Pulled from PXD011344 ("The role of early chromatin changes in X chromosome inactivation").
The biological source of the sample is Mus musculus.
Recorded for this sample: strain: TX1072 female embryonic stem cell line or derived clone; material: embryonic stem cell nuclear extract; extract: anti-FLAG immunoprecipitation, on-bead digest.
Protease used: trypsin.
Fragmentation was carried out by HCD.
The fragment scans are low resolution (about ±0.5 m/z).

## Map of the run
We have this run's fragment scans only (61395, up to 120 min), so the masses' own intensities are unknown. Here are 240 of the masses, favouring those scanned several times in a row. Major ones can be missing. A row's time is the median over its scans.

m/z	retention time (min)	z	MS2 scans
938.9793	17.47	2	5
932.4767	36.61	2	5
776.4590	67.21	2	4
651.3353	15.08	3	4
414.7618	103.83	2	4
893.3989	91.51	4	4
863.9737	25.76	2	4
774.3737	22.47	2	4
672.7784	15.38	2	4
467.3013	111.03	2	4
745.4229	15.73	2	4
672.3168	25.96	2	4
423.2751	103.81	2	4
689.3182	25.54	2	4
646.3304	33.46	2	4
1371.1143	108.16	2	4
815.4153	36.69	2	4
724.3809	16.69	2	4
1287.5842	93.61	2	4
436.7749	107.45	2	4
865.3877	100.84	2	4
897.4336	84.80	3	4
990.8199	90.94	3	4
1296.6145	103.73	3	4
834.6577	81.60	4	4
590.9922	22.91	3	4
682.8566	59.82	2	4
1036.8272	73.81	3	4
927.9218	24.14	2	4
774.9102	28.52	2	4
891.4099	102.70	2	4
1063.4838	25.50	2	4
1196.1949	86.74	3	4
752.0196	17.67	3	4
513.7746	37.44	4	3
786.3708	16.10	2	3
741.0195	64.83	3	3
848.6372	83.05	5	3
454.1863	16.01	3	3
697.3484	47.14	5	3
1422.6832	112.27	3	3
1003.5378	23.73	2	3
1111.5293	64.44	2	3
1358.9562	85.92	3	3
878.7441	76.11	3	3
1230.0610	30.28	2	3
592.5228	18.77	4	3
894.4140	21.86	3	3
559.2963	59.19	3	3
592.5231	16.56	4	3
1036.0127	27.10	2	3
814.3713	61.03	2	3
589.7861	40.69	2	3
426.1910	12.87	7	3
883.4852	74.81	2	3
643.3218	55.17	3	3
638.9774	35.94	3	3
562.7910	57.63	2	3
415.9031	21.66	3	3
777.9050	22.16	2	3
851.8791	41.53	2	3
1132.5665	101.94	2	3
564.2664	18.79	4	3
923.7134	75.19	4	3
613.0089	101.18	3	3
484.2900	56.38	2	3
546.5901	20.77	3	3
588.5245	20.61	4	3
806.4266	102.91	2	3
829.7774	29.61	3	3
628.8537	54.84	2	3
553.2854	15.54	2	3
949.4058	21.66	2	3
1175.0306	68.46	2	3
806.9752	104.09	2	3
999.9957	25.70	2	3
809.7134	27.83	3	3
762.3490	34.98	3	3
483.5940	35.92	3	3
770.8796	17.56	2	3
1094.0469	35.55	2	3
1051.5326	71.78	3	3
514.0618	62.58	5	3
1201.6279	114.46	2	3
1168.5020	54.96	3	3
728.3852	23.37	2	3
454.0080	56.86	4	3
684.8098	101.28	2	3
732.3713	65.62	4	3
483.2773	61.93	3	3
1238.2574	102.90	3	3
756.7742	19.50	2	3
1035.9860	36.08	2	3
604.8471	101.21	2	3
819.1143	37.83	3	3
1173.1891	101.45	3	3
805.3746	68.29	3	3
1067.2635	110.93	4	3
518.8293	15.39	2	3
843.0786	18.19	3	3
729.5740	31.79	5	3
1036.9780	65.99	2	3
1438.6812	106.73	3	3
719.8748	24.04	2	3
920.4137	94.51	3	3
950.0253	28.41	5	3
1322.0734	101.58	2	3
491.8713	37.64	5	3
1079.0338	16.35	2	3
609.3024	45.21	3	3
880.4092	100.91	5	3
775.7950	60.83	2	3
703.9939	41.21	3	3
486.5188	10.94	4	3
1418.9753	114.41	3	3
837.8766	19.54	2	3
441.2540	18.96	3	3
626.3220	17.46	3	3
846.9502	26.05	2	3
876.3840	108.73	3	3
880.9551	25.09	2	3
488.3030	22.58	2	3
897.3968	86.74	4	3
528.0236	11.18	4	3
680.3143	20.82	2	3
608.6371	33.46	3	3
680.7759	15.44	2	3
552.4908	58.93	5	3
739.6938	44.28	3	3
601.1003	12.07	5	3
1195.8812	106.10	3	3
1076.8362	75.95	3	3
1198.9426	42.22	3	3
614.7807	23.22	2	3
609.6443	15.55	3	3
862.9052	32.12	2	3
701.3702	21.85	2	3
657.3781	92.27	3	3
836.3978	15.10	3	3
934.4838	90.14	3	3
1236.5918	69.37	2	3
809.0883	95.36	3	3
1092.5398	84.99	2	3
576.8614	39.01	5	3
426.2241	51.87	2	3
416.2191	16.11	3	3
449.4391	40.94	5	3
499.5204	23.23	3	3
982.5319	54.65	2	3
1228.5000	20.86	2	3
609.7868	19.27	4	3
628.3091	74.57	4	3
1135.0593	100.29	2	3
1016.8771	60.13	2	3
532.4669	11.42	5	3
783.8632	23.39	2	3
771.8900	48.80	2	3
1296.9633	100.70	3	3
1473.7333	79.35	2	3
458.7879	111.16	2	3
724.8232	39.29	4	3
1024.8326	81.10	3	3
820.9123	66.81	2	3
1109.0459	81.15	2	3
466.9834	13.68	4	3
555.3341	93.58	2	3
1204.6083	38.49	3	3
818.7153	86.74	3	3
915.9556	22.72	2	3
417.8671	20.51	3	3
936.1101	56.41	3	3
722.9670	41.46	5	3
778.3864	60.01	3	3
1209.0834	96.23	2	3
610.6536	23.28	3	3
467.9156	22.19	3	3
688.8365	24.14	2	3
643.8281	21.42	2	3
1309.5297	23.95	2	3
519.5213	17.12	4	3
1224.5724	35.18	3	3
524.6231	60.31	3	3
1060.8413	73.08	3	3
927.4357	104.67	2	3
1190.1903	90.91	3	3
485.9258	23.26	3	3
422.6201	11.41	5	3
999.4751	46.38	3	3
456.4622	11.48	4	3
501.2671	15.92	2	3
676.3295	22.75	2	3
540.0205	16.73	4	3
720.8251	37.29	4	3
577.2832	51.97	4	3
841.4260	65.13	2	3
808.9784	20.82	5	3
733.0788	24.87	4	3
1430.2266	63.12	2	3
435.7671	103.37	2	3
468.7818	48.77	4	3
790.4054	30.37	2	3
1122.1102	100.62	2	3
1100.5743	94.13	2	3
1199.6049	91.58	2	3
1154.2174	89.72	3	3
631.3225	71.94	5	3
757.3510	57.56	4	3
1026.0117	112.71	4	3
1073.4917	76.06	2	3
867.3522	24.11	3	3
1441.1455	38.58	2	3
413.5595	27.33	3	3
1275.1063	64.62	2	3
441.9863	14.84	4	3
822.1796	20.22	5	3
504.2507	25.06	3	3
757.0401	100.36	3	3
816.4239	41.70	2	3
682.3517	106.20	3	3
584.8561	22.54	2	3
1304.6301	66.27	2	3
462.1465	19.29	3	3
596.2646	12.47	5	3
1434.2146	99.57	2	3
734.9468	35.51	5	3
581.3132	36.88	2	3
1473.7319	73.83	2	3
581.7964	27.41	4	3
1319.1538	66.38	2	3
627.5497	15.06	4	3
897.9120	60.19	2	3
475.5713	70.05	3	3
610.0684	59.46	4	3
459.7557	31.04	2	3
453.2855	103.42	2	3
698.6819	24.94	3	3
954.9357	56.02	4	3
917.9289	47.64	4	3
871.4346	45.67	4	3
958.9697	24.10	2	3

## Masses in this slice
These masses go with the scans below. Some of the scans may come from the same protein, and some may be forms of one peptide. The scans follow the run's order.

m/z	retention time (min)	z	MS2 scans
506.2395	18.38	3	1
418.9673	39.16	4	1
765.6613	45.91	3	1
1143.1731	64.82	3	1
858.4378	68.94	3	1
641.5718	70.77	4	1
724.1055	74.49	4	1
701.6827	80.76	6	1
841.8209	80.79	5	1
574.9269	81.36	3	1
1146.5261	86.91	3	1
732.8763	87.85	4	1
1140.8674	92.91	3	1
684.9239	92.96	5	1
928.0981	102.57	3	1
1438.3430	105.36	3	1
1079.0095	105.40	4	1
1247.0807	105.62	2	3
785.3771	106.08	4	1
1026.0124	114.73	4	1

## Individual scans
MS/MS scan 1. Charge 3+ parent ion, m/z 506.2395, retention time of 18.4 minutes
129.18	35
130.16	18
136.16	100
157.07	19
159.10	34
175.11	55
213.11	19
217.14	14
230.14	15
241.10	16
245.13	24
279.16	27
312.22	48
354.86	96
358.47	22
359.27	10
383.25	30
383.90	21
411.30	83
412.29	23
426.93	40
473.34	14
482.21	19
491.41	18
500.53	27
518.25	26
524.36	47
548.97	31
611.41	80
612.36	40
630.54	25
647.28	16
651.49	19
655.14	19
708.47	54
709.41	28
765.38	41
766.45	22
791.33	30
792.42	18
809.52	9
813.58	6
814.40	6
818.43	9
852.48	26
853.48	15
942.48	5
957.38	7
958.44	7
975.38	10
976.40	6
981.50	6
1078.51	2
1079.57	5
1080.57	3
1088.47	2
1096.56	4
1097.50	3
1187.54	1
Marked peaks:
* 175.11 = y1
* 312.22 = y2
* 411.30 = y3
* 524.36 = y4
* 611.41 = y5
* 708.47 = y6
* 354.86 = y6^2
* 765.38 = y7
* 383.25 = y7^2
* 852.48 = y8
* 426.93 = y8^2
* 981.50 = y9
* 491.41 = y9^2
* 1096.56 = y10
* 548.97 = y10^2
* 630.54 = y11^2
* 1078.51 = y10-18
* 1079.57 = y10-17
* 241.10 = b2-17
* 518.25 = b4-18
* 647.28 = b5-18
* 791.33 = b7-18
* 975.38 = b9-18
* 1088.47 = b10-18
* 1187.54 = b11-18
* 230.14 = a2
* 157.07 = y1-18 or y2^2
* 500.53 = p-18^3
* 136.16 = imm(Y)
* 412.29 = y3 13C
* 612.36 = y5 13C
* 709.41 = y6 13C
* 766.45 = y7 13C
* 792.42 = b7-18 13C
* 853.48 = y8 13C
* 1080.57 = y10-17 13C
* 1097.50 = y10 13C
Proposed sequence: QEYDESGPSIVHR (very strong)
Protein: Actin, cytoplasmic 1 (Actb, P60710) (or a close relative)

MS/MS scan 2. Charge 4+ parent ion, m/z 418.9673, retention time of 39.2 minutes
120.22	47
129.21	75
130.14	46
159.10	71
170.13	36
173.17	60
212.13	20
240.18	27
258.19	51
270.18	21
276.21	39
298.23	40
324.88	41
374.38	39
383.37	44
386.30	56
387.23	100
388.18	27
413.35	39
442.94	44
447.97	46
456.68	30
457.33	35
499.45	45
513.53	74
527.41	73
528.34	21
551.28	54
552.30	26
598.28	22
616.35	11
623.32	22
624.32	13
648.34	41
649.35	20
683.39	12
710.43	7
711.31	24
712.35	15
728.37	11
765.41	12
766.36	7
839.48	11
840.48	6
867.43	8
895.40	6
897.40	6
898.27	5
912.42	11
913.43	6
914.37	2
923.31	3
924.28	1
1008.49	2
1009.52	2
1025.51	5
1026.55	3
Marked peaks:
* 276.21 = y2
* 551.28 = y4
* 648.34 = y5
* 324.88 = y5^2
* 765.41 = b6
* 383.37 = b6^2
* 912.42 = b7
* 456.68 = b7^2
* 1025.51 = b8
* 513.53 = b8^2
* 895.40 = b7-17
* 1008.49 = b8-17
* 120.22 = imm(F)
* 159.10 = imm(W)
* 552.30 = y4 13C
* 649.35 = y5 13C
* 766.36 = b6 13C
* 913.43 = b7 13C
* 1009.52 = b8-17 13C
* 1026.55 = b8 13C
Proposed sequence: WKPEHSFLPFQEK (strong)
Protein: BCLAF1 and THRAP3 family member 3 (Bclaf3, A2AG58)

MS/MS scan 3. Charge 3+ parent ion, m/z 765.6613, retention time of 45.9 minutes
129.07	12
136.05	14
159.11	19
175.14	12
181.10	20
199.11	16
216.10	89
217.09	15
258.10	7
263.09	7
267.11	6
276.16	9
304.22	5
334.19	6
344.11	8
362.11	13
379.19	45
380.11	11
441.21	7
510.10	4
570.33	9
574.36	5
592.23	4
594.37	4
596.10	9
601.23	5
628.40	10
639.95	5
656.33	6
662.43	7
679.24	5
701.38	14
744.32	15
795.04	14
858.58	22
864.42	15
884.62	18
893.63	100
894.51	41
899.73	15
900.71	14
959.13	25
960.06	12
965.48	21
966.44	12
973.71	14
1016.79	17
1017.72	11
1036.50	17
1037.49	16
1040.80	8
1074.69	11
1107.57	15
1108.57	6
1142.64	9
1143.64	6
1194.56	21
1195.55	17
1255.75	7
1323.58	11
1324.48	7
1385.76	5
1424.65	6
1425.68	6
Marked peaks:
* 175.14 = y1
* 304.22 = y2
* 441.21 = y3
* 570.33 = y4
* 701.38 = y5
* 864.42 = y6
* 965.48 = y7
* 1036.50 = y8
* 1107.57 = y9
* 1194.56 = y10
* 1323.58 = y11
* 662.43 = y11^2
* 1424.65 = y12
* 893.63 = y15^2
* 596.10 = y15^3
* 959.13 = y16^2
* 639.95 = y16^3
* 1040.80 = y17^2
* 216.10 = b2
* 379.19 = b3
* 510.10 = b4
* 884.62 = y15-18^2
* 199.11 = b2-17
* 362.11 = b3-17
* 136.05 = imm(Y)
* 380.11 = b3 13C
* 966.44 = y7 13C
* 1108.57 = y9 13C
* 1195.55 = y10 13C
* 1324.48 = y11 13C
* 1425.68 = y12 13C
Proposed sequence: SQYMPTYTESAATYMEHER (very strong)
Protein: BCLAF1 and THRAP3 family member 3 (Bclaf3, A2AG58)

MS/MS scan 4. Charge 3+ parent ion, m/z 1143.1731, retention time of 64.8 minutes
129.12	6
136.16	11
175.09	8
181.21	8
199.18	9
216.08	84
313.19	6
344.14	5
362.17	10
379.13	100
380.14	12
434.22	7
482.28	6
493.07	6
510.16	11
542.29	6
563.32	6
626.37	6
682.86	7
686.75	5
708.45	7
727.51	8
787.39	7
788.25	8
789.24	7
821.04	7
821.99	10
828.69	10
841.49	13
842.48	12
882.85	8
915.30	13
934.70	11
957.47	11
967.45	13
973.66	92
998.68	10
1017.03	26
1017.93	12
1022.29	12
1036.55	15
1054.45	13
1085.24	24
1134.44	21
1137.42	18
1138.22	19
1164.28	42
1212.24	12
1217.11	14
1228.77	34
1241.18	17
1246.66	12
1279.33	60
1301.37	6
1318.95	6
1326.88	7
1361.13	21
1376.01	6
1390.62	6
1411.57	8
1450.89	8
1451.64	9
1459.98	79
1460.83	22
Compared with scan 3, this peptide measures about 1132.54 Da heavier. Shared peaks include that scan's b2, b3, b4 and y1. Shifted by that mass, divided by the ion's charge: scan 3's y11^2 to 1228.77 (y21^2 here), y15^2 to 1459.98 (y25^2 here), y15^3 to 973.66 (y25^3 here).
Marked peaks:
* 175.09 = y1
* 1036.55 = y9
* 787.39 = y13^2
* 1164.28 = y20^2
* 1228.77 = y21^2
* 1279.33 = y22^2
* 1411.57 = y24^2
* 1459.98 = y25^2
* 973.66 = y25^3
* 216.08 = b2
* 379.13 = b3
* 510.16 = b4
* 708.45 = b6
* 542.29 = y5-18
* 1134.44 = y10-17
* 199.18 = b2-17
* 362.17 = b3-17
* 493.07 = b4-17
* 482.28 = a4
* 1085.24 = y18^2 or b28^3
* 1137.42 = p-18^3
* 136.16 = imm(Y)
* 380.14 = b3 13C
Proposed sequence: SQYMPTYTESAATYMEHERDCYIPTVQGR (strong)
Protein: BCLAF1 and THRAP3 family member 3 (Bclaf3, A2AG58)

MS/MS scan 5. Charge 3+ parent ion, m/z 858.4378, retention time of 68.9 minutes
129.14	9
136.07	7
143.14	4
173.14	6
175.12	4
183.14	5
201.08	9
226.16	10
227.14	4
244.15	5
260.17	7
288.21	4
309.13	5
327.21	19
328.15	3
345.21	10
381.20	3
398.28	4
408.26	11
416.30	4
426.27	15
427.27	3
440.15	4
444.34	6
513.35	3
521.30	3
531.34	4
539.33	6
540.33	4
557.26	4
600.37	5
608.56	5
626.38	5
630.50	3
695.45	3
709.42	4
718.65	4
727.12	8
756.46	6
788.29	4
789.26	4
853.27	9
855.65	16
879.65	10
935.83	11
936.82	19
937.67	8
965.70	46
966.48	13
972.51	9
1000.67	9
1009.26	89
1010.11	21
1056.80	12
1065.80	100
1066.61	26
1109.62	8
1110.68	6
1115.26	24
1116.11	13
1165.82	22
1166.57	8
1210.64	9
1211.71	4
Marked peaks:
* 260.17 = y2
* 600.37 = y5
* 756.46 = y6
* 972.51 = y8
* 1109.62 = y9
* 1210.64 = y10
* 727.12 = y12^2
* 855.65 = y15^2
* 936.82 = y16^2
* 965.70 = y17^2
* 1009.26 = y18^2
* 1065.80 = y19^2
* 1115.26 = y20^2
* 1165.82 = y21^2
* 244.15 = b3
* 345.21 = b4
* 444.34 = b5
* 557.26 = b6
* 853.27 = b17^2
* 129.14 = y1-18
* 1056.80 = y19-18^2
* 226.16 = b3-18
* 327.21 = b4-18
* 426.27 = b5-18
* 539.33 = b6-18
* 416.30 = a5
* 136.07 = imm(Y)
* 427.27 = b5-18 13C
* 1110.68 = y9 13C
* 1211.71 = y10 13C
Proposed sequence: GSVTVLSGYAADEITHCIRPQDIK (very strong)
Protein: RNA demethylase ALKBH5 (Alkbh5, Q3TSG4)

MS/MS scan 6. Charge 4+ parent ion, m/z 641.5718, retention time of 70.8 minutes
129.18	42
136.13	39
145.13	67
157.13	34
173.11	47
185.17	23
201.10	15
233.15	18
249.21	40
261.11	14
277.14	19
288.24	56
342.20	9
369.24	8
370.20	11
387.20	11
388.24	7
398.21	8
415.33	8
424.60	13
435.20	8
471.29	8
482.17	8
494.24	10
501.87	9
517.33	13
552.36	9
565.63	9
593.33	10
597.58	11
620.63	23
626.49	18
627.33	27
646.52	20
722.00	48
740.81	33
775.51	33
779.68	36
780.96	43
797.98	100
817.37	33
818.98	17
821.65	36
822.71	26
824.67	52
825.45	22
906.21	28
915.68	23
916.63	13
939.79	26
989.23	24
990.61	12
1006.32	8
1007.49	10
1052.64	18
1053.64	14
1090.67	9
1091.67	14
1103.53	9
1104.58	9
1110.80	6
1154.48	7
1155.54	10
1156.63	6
Marked peaks:
* 288.24 = y2
* 517.33 = y4
* 501.87 = y8^2
* 1103.53 = y9
* 915.68 = y16^2
* 989.23 = y17^2
* 1110.80 = y19^2
* 740.81 = y19^3
* 797.98 = y21^3
* 173.11 = b2
* 157.13 = y1-18
* 627.33 = y5-18
* 145.13 = a2
* 552.36 = y9^2 or b11-18^2
* 722.00 = y12^2 or y18^3
* 821.65 = y14^2 or y22^3
Proposed sequence: TAGNGWFGMKAPELTDELKNDLR (strong)
Protein: Deoxynucleotidyltransferase terminal-interacting protein 2 (Dnttip2, Q8R2M2)

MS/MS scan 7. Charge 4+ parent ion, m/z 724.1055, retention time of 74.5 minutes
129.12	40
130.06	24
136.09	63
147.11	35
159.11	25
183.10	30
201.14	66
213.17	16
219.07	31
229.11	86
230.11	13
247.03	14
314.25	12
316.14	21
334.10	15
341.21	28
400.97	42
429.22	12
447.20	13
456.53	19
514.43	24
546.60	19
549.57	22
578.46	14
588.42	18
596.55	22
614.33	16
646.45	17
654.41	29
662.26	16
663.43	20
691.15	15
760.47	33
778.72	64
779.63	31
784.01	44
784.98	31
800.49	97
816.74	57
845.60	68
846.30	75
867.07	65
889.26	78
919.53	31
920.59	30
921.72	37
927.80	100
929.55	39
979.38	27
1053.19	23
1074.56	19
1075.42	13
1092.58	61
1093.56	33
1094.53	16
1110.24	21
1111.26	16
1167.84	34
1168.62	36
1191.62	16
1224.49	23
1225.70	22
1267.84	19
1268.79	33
Marked peaks:
* 147.11 = y1
* 588.42 = y5
* 800.49 = y7
* 400.97 = y7^2
* 929.55 = y8
* 1092.58 = y9
* 1191.62 = y10
* 596.55 = y10^2
* 979.38 = y16^2
* 1110.24 = y18^2
* 1167.84 = y19^2
* 778.72 = y19^3
* 1224.49 = y20^2
* 816.74 = y20^3
* 1267.84 = y21^2
* 845.60 = y21^3
* 889.26 = y22^3
* 927.80 = y23^3
* 229.11 = b2
* 447.20 = b4
* 654.41 = b11^2
* 129.12 = y1-18
* 341.21 = y3-18
* 1074.56 = y9-18
* 429.22 = b4-18
* 201.14 = a2
* 136.09 = imm(Y)
* 1075.42 = y9-18 13C
* 1093.56 = y9 13C
Proposed sequence: IDMSLDDFQNKYTMVYEPDKTLVK (very strong)
Protein: BCLAF1 and THRAP3 family member 3 (Bclaf3, A2AG58)

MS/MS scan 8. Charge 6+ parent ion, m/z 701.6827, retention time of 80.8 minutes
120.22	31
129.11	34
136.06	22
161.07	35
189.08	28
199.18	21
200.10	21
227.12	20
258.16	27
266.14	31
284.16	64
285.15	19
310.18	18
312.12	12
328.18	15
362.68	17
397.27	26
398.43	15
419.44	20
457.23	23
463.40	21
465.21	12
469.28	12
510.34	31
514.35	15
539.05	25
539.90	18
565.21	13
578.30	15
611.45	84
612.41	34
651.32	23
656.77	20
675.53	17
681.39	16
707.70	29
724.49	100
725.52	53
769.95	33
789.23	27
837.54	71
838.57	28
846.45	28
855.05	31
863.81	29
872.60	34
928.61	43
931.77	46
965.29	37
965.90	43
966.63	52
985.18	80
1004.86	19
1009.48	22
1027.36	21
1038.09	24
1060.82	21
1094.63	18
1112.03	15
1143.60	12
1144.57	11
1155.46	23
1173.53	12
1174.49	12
Marked peaks:
* 284.16 = y2
* 397.27 = y3
* 199.18 = y3^2
* 510.34 = y4
* 611.45 = y5
* 724.49 = y6
* 837.54 = y7
* 419.44 = y7^2
* 966.63 = y8
* 1094.63 = y9
* 965.90 = y25^3
* 189.08 = b2
* 565.21 = b5
* 1173.53 = b10
* 769.95 = b13^2
* 863.81 = b15^2
* 985.18 = b17^2
* 965.29 = b25^3
* 1038.09 = b27^3
* 129.11 = y1-18
* 266.14 = y2-18
* 161.07 = a2
* 120.22 = imm(F)
* 612.41 = y5 13C
* 725.52 = y6 13C
* 838.57 = y7 13C
Proposed sequence: TSDNFHPVFQHLDSTQNPENKPTEEFAQEIITLIHK (very strong)
Protein: BCLAF1 and THRAP3 family member 3 (Bclaf3, A2AG58)

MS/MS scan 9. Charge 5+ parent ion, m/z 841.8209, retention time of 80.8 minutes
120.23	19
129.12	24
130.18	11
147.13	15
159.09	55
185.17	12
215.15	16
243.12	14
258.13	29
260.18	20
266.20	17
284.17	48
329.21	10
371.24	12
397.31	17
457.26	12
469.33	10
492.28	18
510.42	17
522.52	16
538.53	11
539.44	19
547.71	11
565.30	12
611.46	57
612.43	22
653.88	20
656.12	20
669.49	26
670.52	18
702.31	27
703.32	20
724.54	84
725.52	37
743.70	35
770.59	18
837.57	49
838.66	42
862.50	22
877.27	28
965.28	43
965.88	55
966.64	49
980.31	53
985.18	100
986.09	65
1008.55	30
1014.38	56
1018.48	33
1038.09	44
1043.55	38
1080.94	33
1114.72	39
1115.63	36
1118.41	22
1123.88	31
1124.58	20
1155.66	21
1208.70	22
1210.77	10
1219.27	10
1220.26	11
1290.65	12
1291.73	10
The same neutral mass as scan 8, at another charge and at about the same time. Recurring here: that scan's y2, y3, y4, y5, y6, y7, y8 and y25^3.
Marked peaks:
* 147.13 = y1
* 284.17 = y2
* 397.31 = y3
* 510.42 = y4
* 611.46 = y5
* 724.54 = y6
* 837.57 = y7
* 966.64 = y8
* 1290.65 = y22^2
* 965.88 = y25^3
* 565.30 = b5
* 702.31 = b6
* 656.12 = b11^2
* 985.18 = b17^2
* 1219.27 = b21^2
* 965.28 = b25^3
* 1014.38 = b26^3
* 1038.09 = b27^3
* 1123.88 = b29^3
* 129.12 = y1-18
* 266.20 = y2-18
* 492.28 = y4-18
* 120.23 = imm(F)
* 612.43 = y5 13C
* 725.52 = y6 13C
Proposed sequence: TSDNFHPVFQHLDSTQNPENKPTEEFAQEIITLIHK (very strong)
Protein: BCLAF1 and THRAP3 family member 3 (Bclaf3, A2AG58)

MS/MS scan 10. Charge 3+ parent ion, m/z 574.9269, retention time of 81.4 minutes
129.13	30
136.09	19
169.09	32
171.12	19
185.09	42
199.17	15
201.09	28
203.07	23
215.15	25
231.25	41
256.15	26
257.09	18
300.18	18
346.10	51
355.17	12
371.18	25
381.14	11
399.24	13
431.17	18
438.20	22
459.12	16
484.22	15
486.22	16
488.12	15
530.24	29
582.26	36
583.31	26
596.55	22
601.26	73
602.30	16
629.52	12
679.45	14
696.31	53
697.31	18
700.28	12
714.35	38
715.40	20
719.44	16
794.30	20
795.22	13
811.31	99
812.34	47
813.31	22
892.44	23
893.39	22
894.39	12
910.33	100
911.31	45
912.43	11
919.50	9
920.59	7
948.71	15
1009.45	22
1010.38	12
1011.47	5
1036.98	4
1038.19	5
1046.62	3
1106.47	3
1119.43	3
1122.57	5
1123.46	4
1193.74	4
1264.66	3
Marked peaks:
* 381.14 = y3
* 438.20 = y4
* 582.26 = y6
* 696.31 = y7
* 811.31 = y8
* 910.33 = y9
* 1009.45 = y10
* 1122.57 = y11
* 1193.74 = y12
* 1264.66 = y13
* 231.25 = b2
* 346.10 = b3
* 459.12 = b4
* 530.24 = b5
* 601.26 = b6
* 714.35 = b7
* 129.13 = y1-18
* 794.30 = y8-17
* 203.07 = a2
* 431.17 = a4
* 602.30 = b6 13C
* 697.31 = y7 13C
* 715.40 = b7 13C
* 812.34 = y8 13C
* 911.31 = y9 13C
* 1010.38 = y10 13C
Proposed sequence: DDDIAALVVDNGSGMCK (very strong)
Protein: Actin, cytoplasmic 1 (Actb, P60710)

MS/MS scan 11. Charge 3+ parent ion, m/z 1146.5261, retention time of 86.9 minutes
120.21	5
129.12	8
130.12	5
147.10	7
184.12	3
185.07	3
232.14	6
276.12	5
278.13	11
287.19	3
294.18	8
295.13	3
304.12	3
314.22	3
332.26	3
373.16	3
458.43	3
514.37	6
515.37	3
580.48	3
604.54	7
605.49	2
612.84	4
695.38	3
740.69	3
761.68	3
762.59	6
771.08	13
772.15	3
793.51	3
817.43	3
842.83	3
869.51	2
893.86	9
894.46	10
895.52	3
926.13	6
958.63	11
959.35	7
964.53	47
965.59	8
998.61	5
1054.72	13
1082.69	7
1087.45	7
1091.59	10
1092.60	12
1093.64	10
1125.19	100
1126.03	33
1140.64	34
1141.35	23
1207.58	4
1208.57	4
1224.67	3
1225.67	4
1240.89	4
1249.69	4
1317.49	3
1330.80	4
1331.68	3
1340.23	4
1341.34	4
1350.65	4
Marked peaks:
* 147.10 = y1
* 294.18 = y2
* 958.63 = y8
* 1087.45 = y9
* 1224.67 = y10
* 612.84 = y10^2
* 1125.19 = y20^2
* 304.12 = b2
* 817.43 = b7
* 964.53 = b8
* 1092.60 = b9
* 129.12 = y1-18
* 1207.58 = y10-17
* 287.19 = b2-17
* 1140.64 = p-18^3
* 965.59 = b8 13C
* 1093.64 = b9 13C
Proposed sequence: FRCPEALFQPSFLGMESCGIHETTFN[+0.9840]SIM[+15.9949]K (moderate)
Protein: Actin, cytoplasmic 1 (Actb, P60710) (or a close relative), if the peptide is right

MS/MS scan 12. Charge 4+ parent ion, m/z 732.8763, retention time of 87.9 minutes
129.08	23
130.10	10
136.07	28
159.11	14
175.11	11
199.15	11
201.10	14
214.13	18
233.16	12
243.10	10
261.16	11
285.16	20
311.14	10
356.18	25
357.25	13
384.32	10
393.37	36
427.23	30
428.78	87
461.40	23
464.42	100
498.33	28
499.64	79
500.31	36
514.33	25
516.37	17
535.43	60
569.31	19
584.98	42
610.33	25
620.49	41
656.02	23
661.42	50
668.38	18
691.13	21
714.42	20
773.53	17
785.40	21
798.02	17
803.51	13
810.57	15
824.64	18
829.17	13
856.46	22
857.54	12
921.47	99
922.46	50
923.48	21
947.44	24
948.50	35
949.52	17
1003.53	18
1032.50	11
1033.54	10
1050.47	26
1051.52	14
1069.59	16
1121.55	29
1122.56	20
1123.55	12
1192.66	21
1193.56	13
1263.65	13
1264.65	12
Marked peaks:
* 175.11 = y3^2
* 661.42 = y7
* 921.47 = y9
* 461.40 = y9^2
* 1050.47 = y10
* 1121.55 = y11
* 1192.66 = y12
* 1263.65 = y13
* 129.08 = b2
* 714.42 = b8
* 785.40 = b9
* 393.37 = b9^2
* 856.46 = b10
* 428.78 = b10^2
* 464.42 = b11^2
* 499.64 = b12^2
* 1069.59 = b13
* 535.43 = b13^2
* 584.98 = b14^2
* 620.49 = b15^2
* 656.02 = b16^2
* 798.02 = b20^2
* 1032.50 = y10-18
* 824.64 = b21-18^2
* 136.07 = imm(Y)
* 857.54 = b10 13C
* 922.46 = y9 13C
* 1122.56 = y11 13C
* 1193.56 = y12 13C
* 1264.65 = y13 13C
Proposed sequence: AGSREAAAAAAAAVAAAAAAAAAAEPYPASGTTK (very strong)
Protein: RNA demethylase ALKBH5 (Alkbh5, Q3TSG4)

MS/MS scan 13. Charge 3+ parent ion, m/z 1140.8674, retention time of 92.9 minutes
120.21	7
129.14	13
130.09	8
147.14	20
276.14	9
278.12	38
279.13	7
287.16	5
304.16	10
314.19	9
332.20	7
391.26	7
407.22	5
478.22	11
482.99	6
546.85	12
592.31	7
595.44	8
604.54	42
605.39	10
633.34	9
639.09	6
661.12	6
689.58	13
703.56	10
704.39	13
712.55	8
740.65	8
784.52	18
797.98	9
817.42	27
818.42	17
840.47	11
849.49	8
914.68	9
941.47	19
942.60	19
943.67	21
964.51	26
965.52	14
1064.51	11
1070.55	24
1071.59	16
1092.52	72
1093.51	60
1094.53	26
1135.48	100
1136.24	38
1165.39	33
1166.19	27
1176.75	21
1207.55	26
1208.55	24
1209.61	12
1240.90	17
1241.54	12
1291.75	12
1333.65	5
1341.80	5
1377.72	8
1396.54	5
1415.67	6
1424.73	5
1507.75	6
Marked peaks:
* 147.14 = y1
* 278.12 = y2
* 391.26 = y3
* 478.22 = y4
* 592.31 = y5
* 840.47 = y7
* 941.47 = y8
* 1070.55 = y9
* 1207.55 = y10
* 604.54 = y10^2
* 1377.72 = y12
* 689.58 = y12^2
* 914.68 = y16^2
* 1165.39 = y21^2
* 1507.75 = y27^2
* 304.16 = b2
* 407.22 = b3
* 633.34 = b5
* 704.39 = b6
* 817.42 = b7
* 964.51 = b8
* 482.99 = b8^2
* 1092.52 = b9
* 546.85 = b9^2
* 639.09 = b11^2
* 712.55 = b12^2
* 1240.90 = b22^2
* 1341.80 = b24^2
* 129.14 = y1-18
* 287.16 = b2-17
* 276.14 = a2
* 784.52 = y14^2 or b21^3
* 818.42 = b7 13C
* 965.52 = b8 13C
* 1071.59 = y9 13C
* 1093.51 = b9 13C
* 1208.55 = y10 13C
Proposed sequence: FRCPEALFQPSFLGMESCGIHETTFNSIMK (very strong)
Protein: Actin, cytoplasmic 1 (Actb, P60710) (or a close relative)

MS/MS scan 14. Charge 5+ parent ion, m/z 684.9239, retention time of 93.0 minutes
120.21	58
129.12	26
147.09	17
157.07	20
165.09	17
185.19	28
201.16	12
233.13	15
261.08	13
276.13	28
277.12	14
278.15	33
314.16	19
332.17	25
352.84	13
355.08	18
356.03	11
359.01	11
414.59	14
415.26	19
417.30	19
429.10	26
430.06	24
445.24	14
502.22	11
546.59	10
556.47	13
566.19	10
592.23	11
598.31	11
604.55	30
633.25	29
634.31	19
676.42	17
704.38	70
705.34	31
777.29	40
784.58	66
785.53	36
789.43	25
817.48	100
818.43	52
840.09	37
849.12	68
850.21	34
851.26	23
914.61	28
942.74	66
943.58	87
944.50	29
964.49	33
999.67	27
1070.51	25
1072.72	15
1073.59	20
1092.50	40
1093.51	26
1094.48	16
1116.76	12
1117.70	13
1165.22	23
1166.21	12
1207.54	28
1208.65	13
Same neutral mass as scan 13, at another charge and at about the same time. Recurring here: scan 13's b9, y1, y2, y5, y9, y10, y16^2 and y21^2.
Marked peaks:
* 147.09 = y1
* 278.15 = y2
* 592.23 = y5
* 1070.51 = y9
* 1207.54 = y10
* 849.12 = y15^2
* 914.61 = y16^2
* 942.74 = y17^2
* 999.67 = y18^2
* 1116.76 = y20^2
* 1165.22 = y21^2
* 777.29 = y21^3
* 633.25 = b5
* 704.38 = b6
* 352.84 = b6^2
* 817.48 = b7
* 964.49 = b8
* 1092.50 = b9
* 129.12 = y1-18
* 261.08 = y2-17
* 276.13 = a2
* 789.43 = a7
* 784.58 = b21^3 or y14^2
* 120.21 = imm(F)
* 705.34 = b6 13C
* 818.43 = b7 13C
* 1093.51 = b9 13C
* 1208.65 = y10 13C
Proposed sequence: FRCPEALFQPSFLGMESCGIHETTFNSIMK (very strong)
Protein: Actin, cytoplasmic 1 (Actb, P60710) (or a close relative)

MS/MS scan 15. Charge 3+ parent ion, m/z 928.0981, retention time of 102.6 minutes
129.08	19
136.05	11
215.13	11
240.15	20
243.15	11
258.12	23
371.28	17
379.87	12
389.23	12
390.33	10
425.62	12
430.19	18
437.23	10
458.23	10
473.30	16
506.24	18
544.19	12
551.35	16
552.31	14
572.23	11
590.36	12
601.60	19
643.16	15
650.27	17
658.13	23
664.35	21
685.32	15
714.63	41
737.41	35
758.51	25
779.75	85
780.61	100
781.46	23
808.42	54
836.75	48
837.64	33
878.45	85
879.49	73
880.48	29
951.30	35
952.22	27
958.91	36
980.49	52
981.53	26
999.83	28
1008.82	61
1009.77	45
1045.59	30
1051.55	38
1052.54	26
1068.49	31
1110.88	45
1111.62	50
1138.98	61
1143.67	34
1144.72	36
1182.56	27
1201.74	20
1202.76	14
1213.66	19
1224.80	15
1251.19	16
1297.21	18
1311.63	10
Marked peaks:
* 389.23 = y3
* 650.27 = y6
* 737.41 = y7
* 808.42 = y8
* 879.49 = y9
* 980.49 = y10
* 1051.55 = y11
* 1182.56 = y12
* 1311.63 = y13
* 1138.98 = y21^2
* 258.12 = b2
* 371.28 = b3
* 506.24 = b4
* 1110.88 = b20^2
* 129.08 = y1-18
* 458.23 = y4-18
* 240.15 = b2-18
* 136.05 = imm(Y)
* 880.48 = y9 13C
* 981.53 = y10 13C
* 1052.54 = y11 13C
Proposed sequence: EKLC[+31.9898]YVALDFEQEMATAASSSSLEK (strong)
Protein: Actin, cytoplasmic 1 (Actb, P60710) (or a close relative)

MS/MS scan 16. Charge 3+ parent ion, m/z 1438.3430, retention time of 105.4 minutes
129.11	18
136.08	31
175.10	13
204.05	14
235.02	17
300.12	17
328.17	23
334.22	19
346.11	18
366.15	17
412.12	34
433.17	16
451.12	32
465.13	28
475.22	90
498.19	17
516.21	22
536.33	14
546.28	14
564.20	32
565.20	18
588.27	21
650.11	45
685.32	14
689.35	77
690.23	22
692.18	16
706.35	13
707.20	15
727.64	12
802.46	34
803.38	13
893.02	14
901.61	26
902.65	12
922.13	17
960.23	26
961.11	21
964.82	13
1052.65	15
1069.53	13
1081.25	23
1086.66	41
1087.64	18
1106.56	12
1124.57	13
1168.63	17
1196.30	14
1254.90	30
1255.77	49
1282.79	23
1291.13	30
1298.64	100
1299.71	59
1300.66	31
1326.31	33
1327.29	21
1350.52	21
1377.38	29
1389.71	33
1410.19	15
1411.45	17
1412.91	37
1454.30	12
Marked peaks:
* 175.10 = y1
* 475.22 = y4
* 588.27 = y5
* 689.35 = y6
* 802.46 = y7
* 901.61 = y8
* 1086.66 = y10
* 1298.64 = y12
* 650.11 = y12^2
* 706.35 = y13^2
* 960.23 = y17^2
* 1081.25 = y19^2
* 1291.13 = y24^2
* 1326.31 = y25^2
* 412.12 = b3
* 1069.53 = y10-17
* 564.20 = b5-18
* 1124.57 = y20^2 or b21-18^2
* 136.08 = imm(Y)
* 690.23 = y6 13C
* 803.38 = y7 13C
* 902.65 = y8 13C
* 1087.64 = y10 13C
* 1299.71 = y12 13C
Proposed sequence: LC[+31.9898]YVALDFEQEM[+15.9949]ATAASSSSLEKSYELPDGQVITIGNER (weak)
Protein: Actin, cytoplasmic 1 (Actb, P60710) (or a close relative), if the peptide is right

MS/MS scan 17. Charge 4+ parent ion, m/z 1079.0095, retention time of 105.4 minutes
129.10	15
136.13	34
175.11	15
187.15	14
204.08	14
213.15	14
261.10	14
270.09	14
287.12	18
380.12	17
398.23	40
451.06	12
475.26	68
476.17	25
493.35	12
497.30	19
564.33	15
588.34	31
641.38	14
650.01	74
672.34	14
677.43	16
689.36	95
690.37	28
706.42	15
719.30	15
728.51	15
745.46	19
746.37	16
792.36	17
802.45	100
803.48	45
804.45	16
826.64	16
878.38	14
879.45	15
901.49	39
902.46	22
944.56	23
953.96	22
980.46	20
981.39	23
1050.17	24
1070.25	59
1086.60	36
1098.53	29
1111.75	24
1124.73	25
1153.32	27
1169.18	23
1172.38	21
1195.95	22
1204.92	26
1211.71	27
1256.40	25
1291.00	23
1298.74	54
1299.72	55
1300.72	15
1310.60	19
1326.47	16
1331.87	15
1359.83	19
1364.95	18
Marked peaks: no ion series assigned
Proposed sequence: unknown

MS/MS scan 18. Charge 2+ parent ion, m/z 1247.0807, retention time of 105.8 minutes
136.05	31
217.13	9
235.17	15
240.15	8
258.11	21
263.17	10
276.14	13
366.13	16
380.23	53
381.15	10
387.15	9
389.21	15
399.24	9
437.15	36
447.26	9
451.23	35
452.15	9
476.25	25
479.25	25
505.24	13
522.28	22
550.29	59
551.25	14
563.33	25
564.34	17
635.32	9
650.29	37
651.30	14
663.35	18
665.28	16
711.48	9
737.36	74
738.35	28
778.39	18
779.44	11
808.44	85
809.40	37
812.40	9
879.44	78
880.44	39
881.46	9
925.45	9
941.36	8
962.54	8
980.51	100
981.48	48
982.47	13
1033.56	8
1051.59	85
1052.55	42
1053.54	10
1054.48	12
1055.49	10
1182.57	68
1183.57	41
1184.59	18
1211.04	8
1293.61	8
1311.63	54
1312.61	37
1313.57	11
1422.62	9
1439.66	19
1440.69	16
Relative to scan 15, this peptide measures about 289.13 Da lighter. The peaks in common include that scan's y3, y6, y7, y8, y9, y10, y11 and y13. Shifted by that mass: that scan's b4 to 217.13 (b2 here).
Marked peaks:
* 276.14 = y2
* 389.21 = y3
* 476.25 = y4
* 563.33 = y5
* 650.29 = y6
* 737.36 = y7
* 808.44 = y8
* 879.44 = y9
* 980.51 = y10
* 1051.59 = y11
* 1311.63 = y13
* 1439.66 = y14
* 217.13 = b2
* 380.23 = b3
* 479.25 = b4
* 550.29 = b5
* 663.35 = b6
* 778.39 = b7
* 925.45 = b8
* 1054.48 = b9
* 258.11 = y2-18
* 962.54 = y10-18
* 1033.56 = y11-18
* 1422.62 = y14-17
* 711.48 = y14-18^2
* 451.23 = a4
* 522.28 = a5
* 635.32 = a6
* 1182.57 = y12 or b10
* 1293.61 = b11-18 or y13-18
* 136.05 = imm(Y)
* 381.15 = b3 13C
* 551.25 = b5 13C
* 651.30 = y6 13C
* 738.35 = y7 13C
* 779.44 = b7 13C
* 809.40 = y8 13C
* 880.44 = y9 13C
* 981.48 = y10 13C
* 1052.55 = y11 13C
* 1055.49 = b9 13C
* 1312.61 = y13 13C
* 1440.69 = y14 13C
Proposed sequence: LCYVALDFEQEMATAASSSSLEK (very strong)
Protein: Actin, cytoplasmic 1 (Actb, P60710) (or a close relative)

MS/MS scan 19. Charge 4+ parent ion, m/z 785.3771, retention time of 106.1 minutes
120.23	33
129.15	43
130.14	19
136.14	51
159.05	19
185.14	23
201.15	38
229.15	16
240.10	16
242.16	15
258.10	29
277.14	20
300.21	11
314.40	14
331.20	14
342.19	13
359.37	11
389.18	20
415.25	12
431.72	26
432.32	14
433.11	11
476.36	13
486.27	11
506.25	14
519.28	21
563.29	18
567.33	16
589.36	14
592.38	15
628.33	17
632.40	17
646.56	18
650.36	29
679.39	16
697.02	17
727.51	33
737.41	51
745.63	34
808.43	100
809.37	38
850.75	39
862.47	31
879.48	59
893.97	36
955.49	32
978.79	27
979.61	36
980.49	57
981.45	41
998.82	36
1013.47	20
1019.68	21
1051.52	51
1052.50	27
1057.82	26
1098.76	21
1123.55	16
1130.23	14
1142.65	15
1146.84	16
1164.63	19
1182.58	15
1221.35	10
Marked peaks: no ion series assigned
Proposed sequence: no reliable match

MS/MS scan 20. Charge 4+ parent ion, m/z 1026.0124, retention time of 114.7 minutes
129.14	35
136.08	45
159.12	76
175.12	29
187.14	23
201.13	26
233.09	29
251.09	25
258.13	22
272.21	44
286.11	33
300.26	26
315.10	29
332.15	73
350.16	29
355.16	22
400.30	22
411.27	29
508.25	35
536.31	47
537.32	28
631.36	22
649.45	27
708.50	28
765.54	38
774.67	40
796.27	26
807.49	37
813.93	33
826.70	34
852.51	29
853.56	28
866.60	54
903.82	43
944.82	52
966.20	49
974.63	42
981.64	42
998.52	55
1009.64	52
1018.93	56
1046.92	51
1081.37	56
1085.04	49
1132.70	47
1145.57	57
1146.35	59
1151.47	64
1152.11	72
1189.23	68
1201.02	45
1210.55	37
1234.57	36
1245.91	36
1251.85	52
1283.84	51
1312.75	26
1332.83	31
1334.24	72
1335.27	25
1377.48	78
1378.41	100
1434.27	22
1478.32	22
Marked peaks:
* 175.12 = y1
* 411.27 = y3
* 708.50 = y6
* 355.16 = y6^2
* 765.54 = y7
* 852.51 = y8
* 981.64 = y9
* 866.60 = y15^2
* 1081.37 = y18^2
* 1145.57 = y19^2
* 1377.48 = y23^2
* 1151.47 = y31^3
* 1189.23 = y32^3
* 251.09 = b2
* 350.16 = b3
* 536.31 = b4
* 649.45 = b5
* 1234.57 = b12
* 233.09 = b2-18
* 332.15 = b3-18
* 631.36 = b5-18
* 136.08 = imm(Y)
* 159.12 = imm(W)
Proposed sequence: YSVWIGGSILASLSTFQQMWISKQEYDESGPSIVHR at M+1 (strong)
Protein: Actin, cytoplasmic 1 (Actb, P60710) (or a close relative)

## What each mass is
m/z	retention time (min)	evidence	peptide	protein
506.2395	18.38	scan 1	QEYDESGPSIVHR	Actb (or a close relative)
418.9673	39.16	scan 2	WKPEHSFLPFQEK	Bclaf3
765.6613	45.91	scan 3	SQYMPTYTESAATYMEHER	Bclaf3
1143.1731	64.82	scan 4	SQYMPTYTESAATYMEHERDCYIPTVQGR	Bclaf3
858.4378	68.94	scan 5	GSVTVLSGYAADEITHCIRPQDIK	Alkbh5
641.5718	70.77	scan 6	TAGNGWFGMKAPELTDELKNDLR	Dnttip2
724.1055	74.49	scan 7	IDMSLDDFQNKYTMVYEPDKTLVK	Bclaf3
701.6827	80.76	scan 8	TSDNFHPVFQHLDSTQNPENKPTEEFAQEIITLIHK	Bclaf3
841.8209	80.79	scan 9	TSDNFHPVFQHLDSTQNPENKPTEEFAQEIITLIHK	Bclaf3
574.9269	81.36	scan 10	DDDIAALVVDNGSGMCK	Actb
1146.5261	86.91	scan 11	FRCPEALFQPSFLGMESCGIHETTFN[+0.9840]SIM[+15.9949]K (uncertain)	Actb (or a close relative), if the peptide is right
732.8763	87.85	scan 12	AGSREAAAAAAAAVAAAAAAAAAAEPYPASGTTK	Alkbh5
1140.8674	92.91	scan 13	FRCPEALFQPSFLGMESCGIHETTFNSIMK	Actb (or a close relative)
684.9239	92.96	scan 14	FRCPEALFQPSFLGMESCGIHETTFNSIMK	Actb (or a close relative)
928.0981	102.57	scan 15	EKLC[+31.9898]YVALDFEQEMATAASSSSLEK	Actb (or a close relative)
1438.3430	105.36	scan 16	LC[+31.9898]YVALDFEQEM[+15.9949]ATAASSSSLEKSYELPDGQVITIGNER (only a guess)	Actb (or a close relative), if the peptide is right
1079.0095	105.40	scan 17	unassigned	-
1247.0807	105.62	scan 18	LCYVALDFEQEMATAASSSSLEK	Actb (or a close relative)
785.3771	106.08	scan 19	unassigned	-
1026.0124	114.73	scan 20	YSVWIGGSILASLSTFQQMWISKQEYDESGPSIVHR at M+1	Actb (or a close relative)

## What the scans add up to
- Scans 1, 10, 13, 14, 15, 18 and 20: 6 peptides of Actin, cytoplasmic 1 (Actb, P60710). These scans cover residues 2-18, 214-238, 255-284 and 337-372 of its 375 residues. 5 of the peptides could also come from a close relative. Scans 11 and 16 may belong here too.
- Scans 2, 3, 4, 7, 8 and 9: 5 peptides of BCLAF1 and THRAP3 family member 3 (Bclaf3, A2AG58). These scans cover residues 109-137, 256-268, 460-495 and 538-561 of its 752 residues.
- Scans 5 and 12: 2 peptides of RNA demethylase ALKBH5 (Alkbh5, Q3TSG4). These scans cover residues 25-58 and 252-275 of its 395 residues.